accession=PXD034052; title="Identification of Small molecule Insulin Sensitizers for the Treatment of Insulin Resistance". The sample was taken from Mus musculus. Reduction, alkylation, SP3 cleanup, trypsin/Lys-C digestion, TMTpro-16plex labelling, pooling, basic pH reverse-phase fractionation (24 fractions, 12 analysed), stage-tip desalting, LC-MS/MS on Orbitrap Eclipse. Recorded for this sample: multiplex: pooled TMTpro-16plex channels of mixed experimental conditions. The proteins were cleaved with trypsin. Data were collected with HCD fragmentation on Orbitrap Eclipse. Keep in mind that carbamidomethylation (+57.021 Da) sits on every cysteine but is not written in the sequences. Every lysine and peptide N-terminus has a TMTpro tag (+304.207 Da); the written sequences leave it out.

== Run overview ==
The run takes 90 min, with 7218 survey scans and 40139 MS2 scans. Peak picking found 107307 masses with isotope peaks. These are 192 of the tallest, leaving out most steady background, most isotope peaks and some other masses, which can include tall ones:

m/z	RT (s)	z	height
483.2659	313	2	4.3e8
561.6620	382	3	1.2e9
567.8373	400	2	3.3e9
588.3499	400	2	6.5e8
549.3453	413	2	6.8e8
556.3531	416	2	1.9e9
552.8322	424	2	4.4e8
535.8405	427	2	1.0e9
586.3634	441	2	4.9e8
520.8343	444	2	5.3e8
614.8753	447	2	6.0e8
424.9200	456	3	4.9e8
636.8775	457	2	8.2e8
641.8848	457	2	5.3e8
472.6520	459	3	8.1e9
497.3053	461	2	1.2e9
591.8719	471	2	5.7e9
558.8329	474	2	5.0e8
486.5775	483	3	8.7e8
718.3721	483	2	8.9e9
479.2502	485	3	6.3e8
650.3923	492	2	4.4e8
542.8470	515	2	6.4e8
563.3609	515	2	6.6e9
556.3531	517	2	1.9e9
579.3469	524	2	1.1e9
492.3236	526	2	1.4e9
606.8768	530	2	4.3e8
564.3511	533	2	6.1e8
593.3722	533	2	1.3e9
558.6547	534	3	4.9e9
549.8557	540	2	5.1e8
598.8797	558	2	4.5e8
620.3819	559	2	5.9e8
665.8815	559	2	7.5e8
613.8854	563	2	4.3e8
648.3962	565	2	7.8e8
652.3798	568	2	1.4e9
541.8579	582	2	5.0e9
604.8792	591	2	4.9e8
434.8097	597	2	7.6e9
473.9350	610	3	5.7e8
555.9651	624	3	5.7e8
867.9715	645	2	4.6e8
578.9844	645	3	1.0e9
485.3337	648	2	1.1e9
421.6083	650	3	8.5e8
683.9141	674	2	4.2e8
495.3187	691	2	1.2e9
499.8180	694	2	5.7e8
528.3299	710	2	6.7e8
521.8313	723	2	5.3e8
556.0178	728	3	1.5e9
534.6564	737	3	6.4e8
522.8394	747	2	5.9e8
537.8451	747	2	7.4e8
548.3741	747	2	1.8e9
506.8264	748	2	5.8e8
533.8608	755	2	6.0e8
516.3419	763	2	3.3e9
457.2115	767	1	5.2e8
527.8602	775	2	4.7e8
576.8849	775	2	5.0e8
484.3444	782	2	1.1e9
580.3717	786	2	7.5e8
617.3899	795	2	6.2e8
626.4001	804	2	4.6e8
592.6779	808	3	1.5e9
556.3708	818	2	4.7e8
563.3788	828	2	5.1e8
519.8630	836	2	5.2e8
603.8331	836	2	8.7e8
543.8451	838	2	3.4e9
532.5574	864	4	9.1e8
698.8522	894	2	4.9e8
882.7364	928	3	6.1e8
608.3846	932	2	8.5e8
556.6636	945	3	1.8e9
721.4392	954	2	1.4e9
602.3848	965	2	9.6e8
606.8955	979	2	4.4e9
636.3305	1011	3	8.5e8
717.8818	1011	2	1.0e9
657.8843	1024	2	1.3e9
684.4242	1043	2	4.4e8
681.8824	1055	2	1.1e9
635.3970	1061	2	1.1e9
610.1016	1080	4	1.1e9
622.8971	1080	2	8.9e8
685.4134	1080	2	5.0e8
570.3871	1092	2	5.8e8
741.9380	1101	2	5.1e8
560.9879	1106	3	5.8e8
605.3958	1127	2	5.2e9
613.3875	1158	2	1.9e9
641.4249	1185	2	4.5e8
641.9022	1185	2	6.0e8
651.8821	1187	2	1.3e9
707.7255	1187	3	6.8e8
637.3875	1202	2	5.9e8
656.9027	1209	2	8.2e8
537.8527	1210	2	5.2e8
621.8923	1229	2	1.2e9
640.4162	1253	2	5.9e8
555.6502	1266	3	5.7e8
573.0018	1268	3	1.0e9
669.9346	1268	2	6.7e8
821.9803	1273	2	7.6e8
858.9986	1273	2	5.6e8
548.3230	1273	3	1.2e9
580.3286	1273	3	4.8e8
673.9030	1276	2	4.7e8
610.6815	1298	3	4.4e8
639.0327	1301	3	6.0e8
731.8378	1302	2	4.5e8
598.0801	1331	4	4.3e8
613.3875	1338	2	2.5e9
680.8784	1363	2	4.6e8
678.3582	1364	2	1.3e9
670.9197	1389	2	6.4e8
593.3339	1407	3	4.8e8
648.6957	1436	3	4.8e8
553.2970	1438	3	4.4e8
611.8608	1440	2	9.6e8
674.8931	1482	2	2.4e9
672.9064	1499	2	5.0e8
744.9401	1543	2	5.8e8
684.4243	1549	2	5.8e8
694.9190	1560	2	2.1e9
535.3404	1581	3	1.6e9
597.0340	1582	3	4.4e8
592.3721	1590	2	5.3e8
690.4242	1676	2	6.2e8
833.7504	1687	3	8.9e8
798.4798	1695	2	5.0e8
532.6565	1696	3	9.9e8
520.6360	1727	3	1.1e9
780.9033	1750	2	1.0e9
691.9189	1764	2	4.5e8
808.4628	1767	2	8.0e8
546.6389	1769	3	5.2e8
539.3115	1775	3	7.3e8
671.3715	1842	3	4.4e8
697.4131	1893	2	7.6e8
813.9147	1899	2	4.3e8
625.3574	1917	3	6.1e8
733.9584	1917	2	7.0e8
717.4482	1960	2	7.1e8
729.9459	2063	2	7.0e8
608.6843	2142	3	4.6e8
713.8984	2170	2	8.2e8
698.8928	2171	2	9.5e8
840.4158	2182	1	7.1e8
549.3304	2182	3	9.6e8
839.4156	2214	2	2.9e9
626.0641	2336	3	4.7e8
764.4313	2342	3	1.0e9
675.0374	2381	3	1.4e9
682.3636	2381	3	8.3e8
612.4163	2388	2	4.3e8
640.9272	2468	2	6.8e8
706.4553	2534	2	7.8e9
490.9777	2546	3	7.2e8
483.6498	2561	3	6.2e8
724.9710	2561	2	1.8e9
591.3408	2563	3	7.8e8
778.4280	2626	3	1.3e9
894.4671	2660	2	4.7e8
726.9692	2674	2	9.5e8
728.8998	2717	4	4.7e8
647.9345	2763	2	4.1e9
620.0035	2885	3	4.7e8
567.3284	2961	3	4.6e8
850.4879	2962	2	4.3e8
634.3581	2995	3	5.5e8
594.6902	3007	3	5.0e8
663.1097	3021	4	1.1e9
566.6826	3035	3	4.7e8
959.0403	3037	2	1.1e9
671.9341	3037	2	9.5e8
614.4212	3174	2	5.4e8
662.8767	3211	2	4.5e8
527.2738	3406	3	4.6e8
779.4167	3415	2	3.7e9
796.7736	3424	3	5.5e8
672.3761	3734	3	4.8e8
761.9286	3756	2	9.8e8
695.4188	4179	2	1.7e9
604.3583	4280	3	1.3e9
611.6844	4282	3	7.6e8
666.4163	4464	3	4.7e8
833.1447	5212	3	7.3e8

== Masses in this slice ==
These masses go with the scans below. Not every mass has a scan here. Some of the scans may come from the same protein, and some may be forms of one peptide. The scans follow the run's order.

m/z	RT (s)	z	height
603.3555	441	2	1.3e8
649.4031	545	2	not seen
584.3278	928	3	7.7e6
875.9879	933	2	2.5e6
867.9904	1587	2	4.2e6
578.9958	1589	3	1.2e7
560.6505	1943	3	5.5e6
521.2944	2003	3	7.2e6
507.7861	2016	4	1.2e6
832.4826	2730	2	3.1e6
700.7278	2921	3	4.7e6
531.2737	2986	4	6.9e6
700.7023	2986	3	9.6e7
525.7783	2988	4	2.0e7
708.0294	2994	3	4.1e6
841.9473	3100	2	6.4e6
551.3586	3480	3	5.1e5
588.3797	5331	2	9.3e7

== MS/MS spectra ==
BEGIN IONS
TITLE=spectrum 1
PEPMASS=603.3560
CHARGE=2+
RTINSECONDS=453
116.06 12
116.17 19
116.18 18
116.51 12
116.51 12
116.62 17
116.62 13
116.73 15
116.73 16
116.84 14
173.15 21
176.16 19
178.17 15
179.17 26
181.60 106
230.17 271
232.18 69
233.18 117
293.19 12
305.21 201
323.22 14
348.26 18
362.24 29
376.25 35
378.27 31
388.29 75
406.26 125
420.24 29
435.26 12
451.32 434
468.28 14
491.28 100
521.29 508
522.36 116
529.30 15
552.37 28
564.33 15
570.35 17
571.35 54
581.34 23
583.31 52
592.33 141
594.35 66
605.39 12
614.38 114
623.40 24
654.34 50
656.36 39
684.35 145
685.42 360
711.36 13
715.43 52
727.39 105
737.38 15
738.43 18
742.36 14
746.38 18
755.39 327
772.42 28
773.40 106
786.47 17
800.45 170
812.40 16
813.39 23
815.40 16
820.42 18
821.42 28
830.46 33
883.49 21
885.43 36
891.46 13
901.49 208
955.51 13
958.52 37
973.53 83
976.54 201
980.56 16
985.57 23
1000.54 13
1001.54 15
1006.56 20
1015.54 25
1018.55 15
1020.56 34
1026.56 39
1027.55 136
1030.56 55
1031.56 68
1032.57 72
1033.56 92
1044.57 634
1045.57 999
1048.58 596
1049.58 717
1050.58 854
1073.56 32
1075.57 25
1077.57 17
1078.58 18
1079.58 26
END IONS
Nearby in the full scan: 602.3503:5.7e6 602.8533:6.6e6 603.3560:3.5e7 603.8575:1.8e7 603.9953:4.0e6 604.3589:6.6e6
Ion assignments: -
Candidate: no peptide assigned

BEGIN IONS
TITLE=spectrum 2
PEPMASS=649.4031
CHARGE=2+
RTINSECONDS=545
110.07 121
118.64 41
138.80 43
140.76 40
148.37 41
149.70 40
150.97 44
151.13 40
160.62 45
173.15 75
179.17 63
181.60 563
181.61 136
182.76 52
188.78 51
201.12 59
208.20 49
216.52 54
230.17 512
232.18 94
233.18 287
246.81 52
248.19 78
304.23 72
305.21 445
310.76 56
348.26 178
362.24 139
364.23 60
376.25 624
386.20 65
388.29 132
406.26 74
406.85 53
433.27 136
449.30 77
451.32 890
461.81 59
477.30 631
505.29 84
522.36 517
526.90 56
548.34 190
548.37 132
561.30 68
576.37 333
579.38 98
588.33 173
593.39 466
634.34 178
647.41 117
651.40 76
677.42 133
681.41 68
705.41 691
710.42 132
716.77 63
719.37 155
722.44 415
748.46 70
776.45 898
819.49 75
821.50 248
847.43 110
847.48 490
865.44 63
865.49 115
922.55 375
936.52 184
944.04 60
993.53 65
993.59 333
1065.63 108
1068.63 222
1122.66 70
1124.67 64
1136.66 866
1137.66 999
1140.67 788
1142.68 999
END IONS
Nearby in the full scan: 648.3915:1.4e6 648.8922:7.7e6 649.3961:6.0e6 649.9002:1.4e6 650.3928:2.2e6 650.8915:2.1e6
Ion assignments:
451.32  y1
522.36  y2
593.39  y3
722.44  y4
821.50  y5
922.55  y6
376.25  b1
477.30  b2
576.37  b3
705.41  b4
776.45  b5
847.48  b6
348.26  a1
449.30  a2
548.37  a3
677.42  a4
748.46  a5
819.49  a6
305.21  intact tag
Candidate: ATVEAAK
Probability correct: 0.99
Protein: Mevalonate kinase (Mvk, Q9R008)

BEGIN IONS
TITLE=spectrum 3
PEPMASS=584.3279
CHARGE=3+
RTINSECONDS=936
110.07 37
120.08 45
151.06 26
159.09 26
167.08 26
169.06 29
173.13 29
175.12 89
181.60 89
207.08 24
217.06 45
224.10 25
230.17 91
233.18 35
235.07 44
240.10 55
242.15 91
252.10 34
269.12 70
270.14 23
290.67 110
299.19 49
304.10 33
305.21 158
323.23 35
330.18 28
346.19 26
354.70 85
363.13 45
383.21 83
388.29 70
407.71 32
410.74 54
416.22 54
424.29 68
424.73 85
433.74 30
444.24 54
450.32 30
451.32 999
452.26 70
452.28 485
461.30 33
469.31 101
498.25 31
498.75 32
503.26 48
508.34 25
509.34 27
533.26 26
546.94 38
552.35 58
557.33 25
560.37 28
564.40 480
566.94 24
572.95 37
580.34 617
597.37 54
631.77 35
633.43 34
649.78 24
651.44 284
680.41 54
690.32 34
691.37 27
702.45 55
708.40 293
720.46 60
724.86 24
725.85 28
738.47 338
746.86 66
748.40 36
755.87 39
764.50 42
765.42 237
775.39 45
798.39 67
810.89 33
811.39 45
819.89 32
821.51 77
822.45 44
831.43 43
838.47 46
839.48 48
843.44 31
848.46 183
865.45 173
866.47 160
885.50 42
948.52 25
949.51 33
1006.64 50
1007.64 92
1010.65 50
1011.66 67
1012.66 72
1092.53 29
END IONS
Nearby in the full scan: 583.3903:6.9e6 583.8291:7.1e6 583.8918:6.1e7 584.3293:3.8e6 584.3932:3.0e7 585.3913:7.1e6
Ion assignments:
451.32  y1
564.40  y2
651.44  y3
738.47  y4
885.50  y5
452.28  b1
580.34  b2
708.40  b3
765.42  b4
866.47  b5
633.43  y3-H2O
720.46  y4-H2O
821.51  y5-CH4SO
691.37  b3-NH3
748.40  b4-NH3
848.46  b5-H2O
424.29  a1
552.35  a2
680.41  a3
838.47  a5
207.08  internal M(ox)S-CO
217.06  internal M(ox)S-H2O
235.07  internal M(ox)S
120.08  immonium F
305.21  intact tag
839.48  a5 isotope
Candidate: FQQGTM(ox)SSLK
Probability correct: 0.99
Protein: Mevalonate kinase (Mvk, Q9R008)

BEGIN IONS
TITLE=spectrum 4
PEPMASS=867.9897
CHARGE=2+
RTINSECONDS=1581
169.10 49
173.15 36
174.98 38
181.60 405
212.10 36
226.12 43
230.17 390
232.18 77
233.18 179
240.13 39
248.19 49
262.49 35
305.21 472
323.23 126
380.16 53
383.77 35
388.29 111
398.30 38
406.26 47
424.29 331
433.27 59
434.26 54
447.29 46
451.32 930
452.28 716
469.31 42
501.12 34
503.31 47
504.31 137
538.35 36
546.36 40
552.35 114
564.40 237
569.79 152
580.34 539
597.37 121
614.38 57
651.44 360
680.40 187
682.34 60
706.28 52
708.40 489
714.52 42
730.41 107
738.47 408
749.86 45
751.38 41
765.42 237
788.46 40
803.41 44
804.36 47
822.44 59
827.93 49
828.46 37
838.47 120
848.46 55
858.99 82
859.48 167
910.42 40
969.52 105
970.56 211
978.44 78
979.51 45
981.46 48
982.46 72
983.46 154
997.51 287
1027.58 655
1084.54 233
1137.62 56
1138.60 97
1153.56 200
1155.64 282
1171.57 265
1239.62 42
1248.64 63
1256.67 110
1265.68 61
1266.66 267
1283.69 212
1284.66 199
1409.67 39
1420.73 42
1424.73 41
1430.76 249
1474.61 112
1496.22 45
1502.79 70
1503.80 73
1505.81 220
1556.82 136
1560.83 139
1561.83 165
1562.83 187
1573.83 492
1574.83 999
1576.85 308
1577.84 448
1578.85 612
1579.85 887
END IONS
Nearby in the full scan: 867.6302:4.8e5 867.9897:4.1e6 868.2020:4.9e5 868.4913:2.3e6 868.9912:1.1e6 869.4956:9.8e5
Against scan 3, the neutral mass is about 16.00 Da lighter. Recurring here: that scan's b1, b2, b3, b4, y1, y2, y3 and y4.
Ion assignments:
451.32  y1
564.40  y2
651.44  y3
738.47  y4
970.56  y6
1027.58  y7
1155.64  y8
1283.69  y9
452.28  b1
580.34  b2
708.40  b3
765.42  b4
997.51  b6
1084.54  b7
1171.57  b8
1284.66  b9
1137.62  y8-H2O
1138.60  y8-NH3
1265.68  y9-H2O
848.46  b5-H2O
979.51  b6-H2O
1153.56  b8-H2O
1266.66  b9-H2O
424.29  a1
552.35  a2
680.40  a3
969.52  a6
1256.67  a9
858.99  precursor-H2O^2+
859.48  precursor-NH3^2+
305.21  intact tag
Candidate: FQQGTMSSLK
Probability correct: 0.99
Protein: Mevalonate kinase (Mvk, Q9R008)

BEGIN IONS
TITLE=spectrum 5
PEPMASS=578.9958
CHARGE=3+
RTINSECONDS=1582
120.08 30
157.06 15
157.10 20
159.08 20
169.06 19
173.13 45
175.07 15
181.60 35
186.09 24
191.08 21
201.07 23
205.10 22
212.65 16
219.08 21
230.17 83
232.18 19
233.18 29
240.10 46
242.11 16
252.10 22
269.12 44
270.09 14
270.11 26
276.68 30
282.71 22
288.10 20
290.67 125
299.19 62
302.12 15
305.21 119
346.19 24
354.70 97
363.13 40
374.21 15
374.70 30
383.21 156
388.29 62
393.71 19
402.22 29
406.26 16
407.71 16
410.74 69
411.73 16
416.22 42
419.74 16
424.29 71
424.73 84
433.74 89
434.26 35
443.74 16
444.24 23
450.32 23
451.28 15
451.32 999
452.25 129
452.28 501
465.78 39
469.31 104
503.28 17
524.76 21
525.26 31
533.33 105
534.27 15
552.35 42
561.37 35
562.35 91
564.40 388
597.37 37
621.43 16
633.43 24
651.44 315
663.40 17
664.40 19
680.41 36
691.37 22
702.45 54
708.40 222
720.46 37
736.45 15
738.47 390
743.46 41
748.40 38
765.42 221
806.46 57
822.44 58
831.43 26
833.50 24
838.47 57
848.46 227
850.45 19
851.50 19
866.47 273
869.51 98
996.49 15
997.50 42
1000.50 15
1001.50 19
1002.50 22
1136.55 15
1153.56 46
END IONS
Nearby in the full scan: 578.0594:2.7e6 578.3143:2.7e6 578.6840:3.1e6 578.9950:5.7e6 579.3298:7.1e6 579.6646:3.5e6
Same neutral mass as scan 4, at another charge and at about the same time. Recurring here: that scan's b1, b3, b4, b6, y1, y2, y3 and y4.
Ion assignments:
451.32  y1
564.40  y2
282.71  y2^2+
651.44  y3
738.47  y4
869.51  y5
452.28  b1
708.40  b3
765.42  b4
866.47  b5
997.50  b6
633.43  y3-H2O
720.46  y4-H2O
851.50  y5-H2O
691.37  b3-NH3
748.40  b4-NH3
848.46  b5-H2O
1153.56  b8-H2O
424.29  a1
552.35  a2
680.41  a3
838.47  a5
157.06  internal SS-H2O
159.08  internal GT
175.07  internal SS
186.09  internal QG
191.08  internal MS-CO
201.07  internal MS-H2O
219.08  internal MS
120.08  immonium F
305.21  intact tag
Candidate: FQQGTMSSLK
Probability correct: 0.99
Protein: Mevalonate kinase (Mvk, Q9R008)

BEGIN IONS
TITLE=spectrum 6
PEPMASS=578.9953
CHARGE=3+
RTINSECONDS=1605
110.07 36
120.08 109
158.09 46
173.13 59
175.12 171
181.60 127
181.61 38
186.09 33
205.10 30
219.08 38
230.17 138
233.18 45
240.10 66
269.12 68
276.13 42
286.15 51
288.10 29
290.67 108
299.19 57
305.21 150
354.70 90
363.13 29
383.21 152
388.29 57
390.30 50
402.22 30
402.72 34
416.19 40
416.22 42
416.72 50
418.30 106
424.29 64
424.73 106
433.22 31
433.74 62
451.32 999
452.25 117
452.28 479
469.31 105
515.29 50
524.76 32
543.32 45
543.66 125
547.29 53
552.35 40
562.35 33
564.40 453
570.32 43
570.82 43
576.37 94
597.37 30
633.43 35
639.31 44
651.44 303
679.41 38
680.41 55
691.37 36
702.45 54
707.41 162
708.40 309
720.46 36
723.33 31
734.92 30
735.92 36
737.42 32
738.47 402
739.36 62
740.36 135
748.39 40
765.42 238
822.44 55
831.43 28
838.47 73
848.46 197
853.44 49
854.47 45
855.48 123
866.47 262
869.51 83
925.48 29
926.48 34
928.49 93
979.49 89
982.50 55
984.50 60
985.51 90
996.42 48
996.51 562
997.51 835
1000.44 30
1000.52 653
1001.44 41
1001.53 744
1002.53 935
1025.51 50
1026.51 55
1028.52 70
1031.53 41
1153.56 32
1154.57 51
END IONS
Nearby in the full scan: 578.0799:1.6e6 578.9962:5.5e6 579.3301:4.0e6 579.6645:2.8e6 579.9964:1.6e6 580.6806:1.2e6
Same neutral mass as scan 4, in a different charge state and at about the same time. The peaks in common include scan 4's b1, b3, b4, b6, y1, y2, y3 and y4.
Ion assignments:
451.32  y1
564.40  y2
651.44  y3
738.47  y4
869.51  y5
452.28  b1
708.40  b3
765.42  b4
866.47  b5
997.51  b6
633.43  y3-H2O
720.46  y4-H2O
691.37  b3-NH3
748.39  b4-NH3
848.46  b5-H2O
979.49  b6-H2O
1153.56  b8-H2O
424.29  a1
552.35  a2
680.41  a3
737.42  a4
838.47  a5
158.09  internal QG-CO
186.09  internal QG
219.08  internal MS
120.08  immonium F
305.21  intact tag
Candidate: FQQGTMSSLK
Probability correct: 0.99
Protein: Mevalonate kinase (Mvk, Q9R008)

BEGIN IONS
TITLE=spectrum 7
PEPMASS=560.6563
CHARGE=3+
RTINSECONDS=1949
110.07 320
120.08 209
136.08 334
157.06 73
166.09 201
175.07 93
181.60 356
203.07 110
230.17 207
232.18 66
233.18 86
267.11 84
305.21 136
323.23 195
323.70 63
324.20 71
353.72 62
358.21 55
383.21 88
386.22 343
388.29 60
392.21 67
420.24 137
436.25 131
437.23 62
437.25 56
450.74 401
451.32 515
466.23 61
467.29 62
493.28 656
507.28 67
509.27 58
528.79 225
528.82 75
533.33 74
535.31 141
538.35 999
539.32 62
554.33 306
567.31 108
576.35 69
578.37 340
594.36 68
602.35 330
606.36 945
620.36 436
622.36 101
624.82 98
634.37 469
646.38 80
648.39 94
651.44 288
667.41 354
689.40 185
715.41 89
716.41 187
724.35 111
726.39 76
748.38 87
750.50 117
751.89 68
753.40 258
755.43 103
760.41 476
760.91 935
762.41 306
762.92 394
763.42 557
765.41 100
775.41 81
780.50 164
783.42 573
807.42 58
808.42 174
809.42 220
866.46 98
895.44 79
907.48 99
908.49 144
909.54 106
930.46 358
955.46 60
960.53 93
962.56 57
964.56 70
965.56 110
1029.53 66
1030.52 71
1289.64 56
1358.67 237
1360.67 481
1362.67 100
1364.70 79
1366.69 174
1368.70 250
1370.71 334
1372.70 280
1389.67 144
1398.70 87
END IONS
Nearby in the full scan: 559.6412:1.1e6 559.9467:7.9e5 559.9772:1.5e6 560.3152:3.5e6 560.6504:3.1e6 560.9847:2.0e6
Ion assignments:
451.32  y1
538.35  y2
651.44  y3
750.50  y4
420.24  b1
533.33  b2
620.36  b3
783.42  b4
930.46  b5
1029.53  b6
622.36  y8-NH3^2+
602.35  b3-H2O
765.41  b4-H2O
866.46  b5-CH4SO
755.43  a4
539.32  precursor-CH4SO^3+
136.08  immonium Y
305.21  intact tag
Candidate: DLSYM(ox)VISK
Probability correct: 0.99
Protein: CD109 antigen (Cd109, Q8R422)

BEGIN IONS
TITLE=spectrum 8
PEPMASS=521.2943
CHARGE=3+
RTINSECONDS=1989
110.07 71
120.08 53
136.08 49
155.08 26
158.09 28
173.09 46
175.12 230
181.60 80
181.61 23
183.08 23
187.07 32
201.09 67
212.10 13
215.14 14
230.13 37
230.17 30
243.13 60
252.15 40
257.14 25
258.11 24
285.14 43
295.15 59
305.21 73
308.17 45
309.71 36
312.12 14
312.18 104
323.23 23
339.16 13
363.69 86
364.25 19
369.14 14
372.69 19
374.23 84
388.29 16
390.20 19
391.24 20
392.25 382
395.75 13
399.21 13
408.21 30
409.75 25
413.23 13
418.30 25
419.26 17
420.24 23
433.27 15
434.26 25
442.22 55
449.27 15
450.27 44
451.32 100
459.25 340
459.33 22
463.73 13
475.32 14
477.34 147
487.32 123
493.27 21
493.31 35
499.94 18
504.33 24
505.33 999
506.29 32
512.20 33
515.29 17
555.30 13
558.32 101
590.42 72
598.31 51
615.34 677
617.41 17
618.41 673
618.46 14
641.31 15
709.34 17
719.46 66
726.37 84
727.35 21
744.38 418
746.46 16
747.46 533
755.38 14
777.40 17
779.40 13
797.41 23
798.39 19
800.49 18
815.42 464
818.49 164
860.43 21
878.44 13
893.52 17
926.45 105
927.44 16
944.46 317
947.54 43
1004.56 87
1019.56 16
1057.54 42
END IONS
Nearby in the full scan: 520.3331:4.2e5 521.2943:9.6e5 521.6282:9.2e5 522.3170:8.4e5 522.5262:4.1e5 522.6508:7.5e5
Ion assignments:
175.12  y1
312.18  y2
459.25  y3
230.13  y3^2+
558.32  y4
615.34  y5
308.17  y5^2+
744.38  y6
372.69  y6^2+
815.42  y7
408.21  y7^2+
944.46  y8
1057.54  y9
392.25  b1
505.33  b2
618.41  b3
747.46  b4
818.49  b5
947.54  b6
1004.56  b7
158.09  y1-NH3
295.15  y2-NH3
442.22  y3-NH3
598.31  y5-NH3
726.37  y6-H2O
727.35  y6-NH3
363.69  y6-H2O^2+
797.41  y7-H2O
798.39  y7-NH3
926.45  y8-H2O
927.44  y8-NH3
463.73  y8-H2O^2+
487.32  b2-H2O
800.49  b5-H2O
364.25  a1
477.34  a2
590.42  a3
719.46  a4
515.29  precursor-H2O^3+
173.09  internal EA-CO
183.08  internal EA-H2O
187.07  internal EG
201.09  internal EA
215.14  internal LE-CO
243.13  internal LE
257.14  internal FH-CO
258.11  internal AEG
285.14  internal FH
110.07  immonium H
120.08  immonium F
305.21  intact tag
Candidate: SILEAEGVFHR
Probability correct: 0.99
Protein: CD109 antigen (Cd109, Q8R422)

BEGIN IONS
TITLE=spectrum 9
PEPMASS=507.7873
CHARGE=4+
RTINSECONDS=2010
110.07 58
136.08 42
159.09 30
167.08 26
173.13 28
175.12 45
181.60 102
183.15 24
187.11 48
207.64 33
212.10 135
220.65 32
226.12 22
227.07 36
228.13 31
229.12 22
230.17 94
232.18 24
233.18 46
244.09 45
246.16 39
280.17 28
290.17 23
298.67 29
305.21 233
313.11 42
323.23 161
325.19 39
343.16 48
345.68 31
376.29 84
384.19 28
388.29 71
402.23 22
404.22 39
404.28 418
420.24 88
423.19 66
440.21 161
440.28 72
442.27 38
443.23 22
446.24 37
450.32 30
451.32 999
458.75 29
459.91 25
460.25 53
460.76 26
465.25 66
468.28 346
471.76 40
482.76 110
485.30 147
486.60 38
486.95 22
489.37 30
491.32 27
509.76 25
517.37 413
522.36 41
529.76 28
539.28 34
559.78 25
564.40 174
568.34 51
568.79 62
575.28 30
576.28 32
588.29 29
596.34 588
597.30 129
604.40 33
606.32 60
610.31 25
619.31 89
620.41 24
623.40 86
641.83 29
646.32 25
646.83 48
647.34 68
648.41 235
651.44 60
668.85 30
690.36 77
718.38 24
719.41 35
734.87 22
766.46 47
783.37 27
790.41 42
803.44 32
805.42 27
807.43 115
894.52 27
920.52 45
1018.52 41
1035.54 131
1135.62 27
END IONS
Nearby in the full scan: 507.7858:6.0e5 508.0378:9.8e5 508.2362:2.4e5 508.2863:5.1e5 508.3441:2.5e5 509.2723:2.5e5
Ion assignments:
451.32  y1
564.40  y2
651.44  y3
766.46  y4
894.52  y5
468.28  b1
596.34  b2
807.43  b4
920.52  b5
1035.54  b6
790.41  b4-NH3
1018.52  b6-NH3
440.28  a1
568.34  a2
325.19  internal PNI
343.16  internal NID
440.21  internal PNID
539.28  internal PNIDV
136.08  immonium Y
305.21  intact tag
Candidate: YQPNIDVQDSIK
Probability correct: 0.99
Protein: CD109 antigen (Cd109, Q8R422)

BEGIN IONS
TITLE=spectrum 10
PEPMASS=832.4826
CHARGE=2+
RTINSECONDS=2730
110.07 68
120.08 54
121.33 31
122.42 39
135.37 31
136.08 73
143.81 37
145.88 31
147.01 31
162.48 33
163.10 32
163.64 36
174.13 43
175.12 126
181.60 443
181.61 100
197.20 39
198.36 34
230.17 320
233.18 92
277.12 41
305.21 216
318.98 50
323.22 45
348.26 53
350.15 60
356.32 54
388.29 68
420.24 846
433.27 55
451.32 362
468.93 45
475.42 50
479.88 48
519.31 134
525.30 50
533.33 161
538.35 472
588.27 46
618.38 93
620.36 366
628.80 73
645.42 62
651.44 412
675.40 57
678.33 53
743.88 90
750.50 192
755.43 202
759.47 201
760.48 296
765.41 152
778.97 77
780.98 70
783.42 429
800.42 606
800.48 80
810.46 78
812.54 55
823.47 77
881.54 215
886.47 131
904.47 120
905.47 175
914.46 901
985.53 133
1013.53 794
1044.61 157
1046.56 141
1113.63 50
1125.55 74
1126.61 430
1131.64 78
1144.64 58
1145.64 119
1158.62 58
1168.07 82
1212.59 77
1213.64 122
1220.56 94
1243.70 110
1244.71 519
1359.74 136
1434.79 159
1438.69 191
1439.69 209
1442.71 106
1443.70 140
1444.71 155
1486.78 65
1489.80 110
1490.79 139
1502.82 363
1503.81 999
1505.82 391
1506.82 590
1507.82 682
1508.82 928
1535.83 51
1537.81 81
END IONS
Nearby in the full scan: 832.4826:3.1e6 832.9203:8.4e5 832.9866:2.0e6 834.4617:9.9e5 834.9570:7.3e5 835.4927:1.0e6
Compared with scan 7, this peptide measures about 16.00 Da lighter. Recurring here: scan 7's b1, b2, b3, b4, y1, y2, y3 and y4. Moved by the same mass: that scan's b5 to 914.46, b6 to 1013.53.
Ion assignments:
451.32  y1
538.35  y2
651.44  y3
750.50  y4
881.54  y5
1044.61  y6
1131.64  y7
420.24  b1
533.33  b2
620.36  b3
783.42  b4
914.46  b5
1013.53  b6
1126.61  b7
1213.64  b8
1113.63  y7-H2O
765.41  b4-H2O
755.43  a4
886.47  a5
985.53  a6
823.47  precursor-H2O^2+
136.08  immonium Y
305.21  intact tag
Candidate: DLSYMVISK
Probability correct: 0.99
Protein: CD109 antigen (Cd109, Q8R422)

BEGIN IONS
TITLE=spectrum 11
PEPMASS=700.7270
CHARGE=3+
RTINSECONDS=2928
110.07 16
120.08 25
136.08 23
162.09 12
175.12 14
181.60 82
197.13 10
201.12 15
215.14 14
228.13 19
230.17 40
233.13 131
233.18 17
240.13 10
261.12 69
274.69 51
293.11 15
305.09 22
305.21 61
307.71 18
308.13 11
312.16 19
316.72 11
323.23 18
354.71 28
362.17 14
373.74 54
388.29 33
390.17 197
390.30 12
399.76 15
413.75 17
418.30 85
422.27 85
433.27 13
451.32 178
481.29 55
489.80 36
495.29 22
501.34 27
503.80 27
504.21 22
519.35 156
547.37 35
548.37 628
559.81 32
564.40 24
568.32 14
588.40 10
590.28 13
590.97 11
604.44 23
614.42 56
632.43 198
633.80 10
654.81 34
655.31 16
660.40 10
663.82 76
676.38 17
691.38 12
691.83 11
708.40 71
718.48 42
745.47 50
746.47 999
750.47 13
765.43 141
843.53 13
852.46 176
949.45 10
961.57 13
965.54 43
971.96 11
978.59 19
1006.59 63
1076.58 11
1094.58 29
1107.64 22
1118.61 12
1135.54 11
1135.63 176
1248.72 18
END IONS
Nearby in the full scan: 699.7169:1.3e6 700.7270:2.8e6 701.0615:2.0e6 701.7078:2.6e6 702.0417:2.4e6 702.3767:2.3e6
Ion assignments:
451.32  y1
548.37  y2
274.69  y2^2+
708.40  y3
354.71  y3^2+
765.43  y4
852.46  y5
965.54  y6
1094.58  y7
418.30  b1
519.35  b2
632.43  b3
746.47  b4
843.53  b5
1006.59  b6
1135.63  b7
1248.72  b8
691.38  y3-NH3
1076.58  y7-H2O
501.34  b2-H2O
614.42  b3-H2O
1118.61  b7-NH3
390.30  a1
604.44  a3
718.48  a4
978.59  a6
1107.64  a7
197.13  internal TI-H2O
201.12  internal IS
215.14  internal TI
228.13  internal IN
233.13  internal PY-CO
261.12  internal PY
293.11  internal YE
305.09  internal SGC
390.17  internal PYE
504.21  internal NPYE
590.28  internal PYEIS
136.08  immonium Y
305.21  intact tag
Candidate: LTINPYEISGCPK
Probability correct: 0.99
Protein: Proteasome activator complex subunit 4 (Psme4, Q5SSW2)

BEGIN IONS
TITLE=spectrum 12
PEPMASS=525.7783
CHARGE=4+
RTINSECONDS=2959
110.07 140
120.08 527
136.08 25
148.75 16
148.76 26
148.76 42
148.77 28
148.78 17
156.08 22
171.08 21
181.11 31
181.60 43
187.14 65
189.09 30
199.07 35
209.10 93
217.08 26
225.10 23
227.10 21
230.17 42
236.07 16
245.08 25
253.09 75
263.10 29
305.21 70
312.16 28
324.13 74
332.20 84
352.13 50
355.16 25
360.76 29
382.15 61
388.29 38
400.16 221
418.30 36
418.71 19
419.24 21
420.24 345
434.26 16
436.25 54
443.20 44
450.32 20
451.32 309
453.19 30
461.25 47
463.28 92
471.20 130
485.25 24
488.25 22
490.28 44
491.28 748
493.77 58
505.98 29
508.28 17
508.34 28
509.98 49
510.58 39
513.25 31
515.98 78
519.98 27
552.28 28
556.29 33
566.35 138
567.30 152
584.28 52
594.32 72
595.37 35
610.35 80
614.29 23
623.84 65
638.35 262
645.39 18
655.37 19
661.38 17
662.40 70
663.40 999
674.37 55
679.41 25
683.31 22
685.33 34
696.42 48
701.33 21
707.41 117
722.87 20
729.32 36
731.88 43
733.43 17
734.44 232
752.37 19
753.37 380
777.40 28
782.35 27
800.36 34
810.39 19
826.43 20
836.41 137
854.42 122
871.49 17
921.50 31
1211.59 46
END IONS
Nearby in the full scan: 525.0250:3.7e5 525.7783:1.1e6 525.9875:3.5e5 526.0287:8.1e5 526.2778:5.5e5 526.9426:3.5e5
Ion assignments:
451.32  y1
566.35  y2
663.40  y3
332.20  y3^2+
734.44  y4
871.49  y5
436.25  y5^2+
493.77  y6^2+
567.30  y7^2+
623.84  y8^2+
674.37  y9^2+
731.88  y10^2+
420.24  b1
491.28  b2
638.35  b3
753.37  b4
854.42  b5
645.39  y3-H2O
485.25  y6-NH3^2+
722.87  y10-H2O^2+
836.41  b5-H2O
1211.59  b8-H2O
463.28  a2
610.35  a3
826.43  a5
181.11  internal HA-CO
189.09  internal DT-CO
199.07  internal DT-H2O
209.10  internal HA
217.08  internal DT
225.10  internal DH-CO
253.09  internal DH
263.10  internal FD
324.13  internal DHA
400.16  internal FDH
471.20  internal FDHA
513.25  internal LFDH
110.07  immonium H
120.08  immonium F
305.21  intact tag
Candidate: DAFDTLFDHAPDK
Probability correct: 0.99
Protein: Alpha-parvin (Parva, Q9EPC1) (or a close relative)

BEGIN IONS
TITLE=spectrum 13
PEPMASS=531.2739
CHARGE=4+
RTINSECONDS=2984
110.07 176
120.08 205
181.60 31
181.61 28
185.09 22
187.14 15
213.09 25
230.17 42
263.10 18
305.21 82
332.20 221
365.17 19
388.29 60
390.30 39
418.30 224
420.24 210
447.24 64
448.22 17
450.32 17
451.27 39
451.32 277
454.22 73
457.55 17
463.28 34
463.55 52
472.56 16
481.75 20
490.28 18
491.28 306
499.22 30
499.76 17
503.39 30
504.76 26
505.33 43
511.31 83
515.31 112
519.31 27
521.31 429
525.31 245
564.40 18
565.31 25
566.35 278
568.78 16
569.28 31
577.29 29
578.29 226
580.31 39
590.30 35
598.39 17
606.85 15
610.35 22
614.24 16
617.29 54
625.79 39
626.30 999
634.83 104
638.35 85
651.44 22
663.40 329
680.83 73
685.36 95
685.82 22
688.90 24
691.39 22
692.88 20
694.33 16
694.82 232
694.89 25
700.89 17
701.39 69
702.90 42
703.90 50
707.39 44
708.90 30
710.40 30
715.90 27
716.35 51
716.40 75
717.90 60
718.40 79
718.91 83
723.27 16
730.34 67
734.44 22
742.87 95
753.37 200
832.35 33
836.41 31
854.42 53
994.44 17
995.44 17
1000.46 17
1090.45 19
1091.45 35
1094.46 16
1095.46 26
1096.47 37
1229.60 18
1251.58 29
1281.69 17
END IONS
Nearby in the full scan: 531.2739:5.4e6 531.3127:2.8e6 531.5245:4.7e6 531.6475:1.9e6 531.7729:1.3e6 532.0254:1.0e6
Relative to scan 12, the neutral mass is about 21.98 Da heavier. Shared peaks include scan 12's b3, b4, b5, y1, y2, y3, y3^2+ and y4. Moved by the same mass, divided by the ion's charge: scan 12's y6^2+ to 504.76, y7^2+ to 578.29, y8^2+ to 634.83, y9^2+ to 685.36, y10^2+ to 742.87.
Ion assignments:
451.32  y1
566.35  y2
663.40  y3
332.20  y3^2+
734.44  y4
504.76  y6^2+
578.29  y7^2+
634.83  y8^2+
685.36  y9^2+
742.87  y10^2+
420.24  b1
491.28  b2
638.35  b3
753.37  b4
854.42  b5
1251.58  b8
694.82  b9^2+
730.34  b10^2+
569.28  y7-H2O^2+
836.41  b5-H2O
685.82  b9-H2O^2+
463.28  a2
610.35  a3
185.09  internal PD-CO
213.09  internal PD
263.10  internal FD
499.22  internal TLFD(na)
110.07  immonium H
120.08  immonium F
305.21  intact tag
Candidate: DAFDTLFDHAPDK, carrying a sodium ion in place of a proton (+21.982 Da) at an undetermined site
Probability correct: 0.90
Protein: Alpha-parvin (Parva, Q9EPC1) (or a close relative)

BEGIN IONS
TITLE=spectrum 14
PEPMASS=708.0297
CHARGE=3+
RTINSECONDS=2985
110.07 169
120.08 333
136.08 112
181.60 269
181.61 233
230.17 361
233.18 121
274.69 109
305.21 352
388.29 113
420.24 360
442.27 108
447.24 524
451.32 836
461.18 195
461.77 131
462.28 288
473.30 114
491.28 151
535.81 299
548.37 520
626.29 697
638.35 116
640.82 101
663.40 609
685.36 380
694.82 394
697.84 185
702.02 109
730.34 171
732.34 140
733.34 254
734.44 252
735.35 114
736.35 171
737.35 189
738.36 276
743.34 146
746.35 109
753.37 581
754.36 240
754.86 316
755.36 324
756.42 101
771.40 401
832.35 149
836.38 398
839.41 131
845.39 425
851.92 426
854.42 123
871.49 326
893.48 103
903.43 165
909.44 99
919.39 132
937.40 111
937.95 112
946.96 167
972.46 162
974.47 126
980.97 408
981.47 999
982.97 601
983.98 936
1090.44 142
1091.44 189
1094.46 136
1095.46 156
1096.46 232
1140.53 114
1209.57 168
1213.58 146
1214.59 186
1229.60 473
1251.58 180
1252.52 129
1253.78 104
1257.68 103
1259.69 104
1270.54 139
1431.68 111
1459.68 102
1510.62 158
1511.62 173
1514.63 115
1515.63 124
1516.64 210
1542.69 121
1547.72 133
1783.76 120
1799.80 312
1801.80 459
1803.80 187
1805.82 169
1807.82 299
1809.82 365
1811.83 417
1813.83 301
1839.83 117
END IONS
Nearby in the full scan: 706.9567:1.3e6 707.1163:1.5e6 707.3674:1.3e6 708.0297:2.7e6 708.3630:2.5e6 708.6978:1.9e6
Same neutral mass as scan 13, in a different charge state and at about the same time. The peaks in common include that scan's b5, b8, b9^2+, b10^2+, y1, y3, y4 and y9^2+.
Ion assignments:
451.32  y1
663.40  y3
734.44  y4
871.49  y5
685.36  y9^2+
851.92  y12^2+
420.24  b1
491.28  b2
638.35  b3
753.37  b4
854.42  b5
1251.58  b8
694.82  b9^2+
1459.68  b10
730.34  b10^2+
836.38  b12^2+
1431.68  a10
702.02  precursor-H2O^3+
110.07  immonium H
120.08  immonium F
305.21  intact tag
Candidate: DAFDTLFDHAPDK + a sodium ion in place of a proton (+21.982 Da) (site open)
Probability correct: 0.90
Protein: Alpha-parvin (Parva, Q9EPC1) (or a close relative)

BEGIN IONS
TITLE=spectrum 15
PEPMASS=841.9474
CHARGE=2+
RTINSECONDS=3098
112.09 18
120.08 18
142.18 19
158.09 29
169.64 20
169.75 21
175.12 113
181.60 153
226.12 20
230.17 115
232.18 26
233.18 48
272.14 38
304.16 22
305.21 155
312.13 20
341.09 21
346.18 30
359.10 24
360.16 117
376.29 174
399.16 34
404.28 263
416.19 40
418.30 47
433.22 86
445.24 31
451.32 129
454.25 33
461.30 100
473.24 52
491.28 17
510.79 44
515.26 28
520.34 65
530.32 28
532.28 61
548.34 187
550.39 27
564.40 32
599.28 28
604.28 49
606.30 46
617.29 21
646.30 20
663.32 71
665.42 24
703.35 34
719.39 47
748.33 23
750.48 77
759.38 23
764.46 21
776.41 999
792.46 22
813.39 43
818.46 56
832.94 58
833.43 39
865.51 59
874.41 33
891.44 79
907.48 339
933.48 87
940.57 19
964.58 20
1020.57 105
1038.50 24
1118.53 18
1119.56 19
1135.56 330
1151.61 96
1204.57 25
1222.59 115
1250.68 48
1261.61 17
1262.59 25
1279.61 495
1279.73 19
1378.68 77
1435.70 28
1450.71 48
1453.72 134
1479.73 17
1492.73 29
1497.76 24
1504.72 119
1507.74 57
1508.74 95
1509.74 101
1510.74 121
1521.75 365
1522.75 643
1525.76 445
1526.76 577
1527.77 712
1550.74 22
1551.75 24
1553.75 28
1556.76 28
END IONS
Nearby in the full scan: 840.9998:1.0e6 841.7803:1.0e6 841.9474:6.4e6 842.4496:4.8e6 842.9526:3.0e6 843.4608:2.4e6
Ion assignments:
175.12  y1
346.18  y3
433.22  y4
532.28  y5
663.32  y6
776.41  y7
891.44  y8
1038.50  y9
1135.56  y10
1222.59  y11
1279.61  y12
404.28  b1
461.30  b2
548.34  b3
792.46  b5
907.48  b6
1020.57  b7
1151.61  b8
1250.68  b9
158.09  y1-NH3
272.14  y2-NH3
416.19  y4-NH3
515.26  y5-NH3
646.30  y6-NH3
759.38  y7-NH3
874.41  y8-NH3
1118.53  y10-NH3
1204.57  y11-H2O
1261.61  y12-H2O
1262.59  y12-NH3
530.32  b3-H2O
376.29  a1
520.34  a3
764.46  a5
832.94  precursor-H2O^2+
833.43  precursor-NH3^2+
360.16  internal PFD
473.24  internal PFDL
604.28  internal PFDLM
703.35  internal PFDLMV
112.09  immonium R-NH3
120.08  immonium F
305.21  intact tag
Candidate: VGSPFDLMVSGNR
Probability correct: 0.99
Protein: CD109 antigen (Cd109, Q8R422)

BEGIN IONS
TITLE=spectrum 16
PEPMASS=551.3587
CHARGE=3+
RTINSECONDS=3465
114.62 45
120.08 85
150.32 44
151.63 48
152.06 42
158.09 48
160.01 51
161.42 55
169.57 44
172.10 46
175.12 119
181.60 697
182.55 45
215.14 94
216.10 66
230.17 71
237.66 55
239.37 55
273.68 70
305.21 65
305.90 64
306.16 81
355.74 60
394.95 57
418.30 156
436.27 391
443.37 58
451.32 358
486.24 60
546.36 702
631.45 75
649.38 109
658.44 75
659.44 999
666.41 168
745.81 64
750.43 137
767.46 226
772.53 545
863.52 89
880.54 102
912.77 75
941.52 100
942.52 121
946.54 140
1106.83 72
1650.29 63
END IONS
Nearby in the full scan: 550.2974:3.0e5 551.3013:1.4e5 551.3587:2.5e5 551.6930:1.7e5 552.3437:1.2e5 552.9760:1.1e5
Ion assignments:
451.32  y1
666.41  y3
767.46  y4
880.54  y5
418.30  b1
546.36  b2
659.44  b3
772.53  b4
649.38  y3-NH3
750.43  y4-NH3
863.52  y5-NH3
631.45  a3
215.14  internal LT
216.10  internal TN
305.21  intact tag
Candidate: LQILLTNTK
Probability correct: 0.99
Protein: Mevalonate kinase (Mvk, Q9R008)

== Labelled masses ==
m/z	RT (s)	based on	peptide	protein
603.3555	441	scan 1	unlabelled	-
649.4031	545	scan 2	ATVEAAK	Mvk
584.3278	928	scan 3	FQQGTM(ox)SSLK	Mvk
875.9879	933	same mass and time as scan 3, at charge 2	FQQGTM(ox)SSLK	Mvk
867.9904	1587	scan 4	FQQGTMSSLK	Mvk
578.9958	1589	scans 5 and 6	FQQGTMSSLK	Mvk
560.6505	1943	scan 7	DLSYM(ox)VISK	Cd109
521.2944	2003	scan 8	SILEAEGVFHR	Cd109
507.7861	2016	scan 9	YQPNIDVQDSIK	Cd109
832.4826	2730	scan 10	DLSYMVISK	Cd109
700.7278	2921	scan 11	LTINPYEISGCPK	Psme4
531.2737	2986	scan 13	DAFDTLFDHAPDK, carrying a sodium ion in place of a proton (+21.982 Da) at an undetermined site	Parva (or a close relative)
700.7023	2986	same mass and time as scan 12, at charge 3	DAFDTLFDHAPDK	Parva (or a close relative)
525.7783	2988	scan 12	DAFDTLFDHAPDK	Parva (or a close relative)
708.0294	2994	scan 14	DAFDTLFDHAPDK plus a sodium ion in place of a proton (+21.982 Da), site not determined	Parva (or a close relative)
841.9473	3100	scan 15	VGSPFDLMVSGNR	Cd109
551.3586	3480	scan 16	LQILLTNTK	Mvk
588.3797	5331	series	probably an ethoxylated polymer, in a series 44.026 Da apart in neutral mass	-

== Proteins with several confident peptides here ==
- Scans 2, 3, 4, 5, 6 and 16: 3 peptides of Mevalonate kinase (Mvk, Q9R008). These scans cover residues 216-225, 230-238 and 351-357 of its 395 residues.
- Scans 7, 8, 9, 10 and 15: 4 peptides of CD109 antigen (Cd109, Q8R422). These scans cover residues 71-81, 481-493, 497-505 and 1064-1075 of its 1442 residues.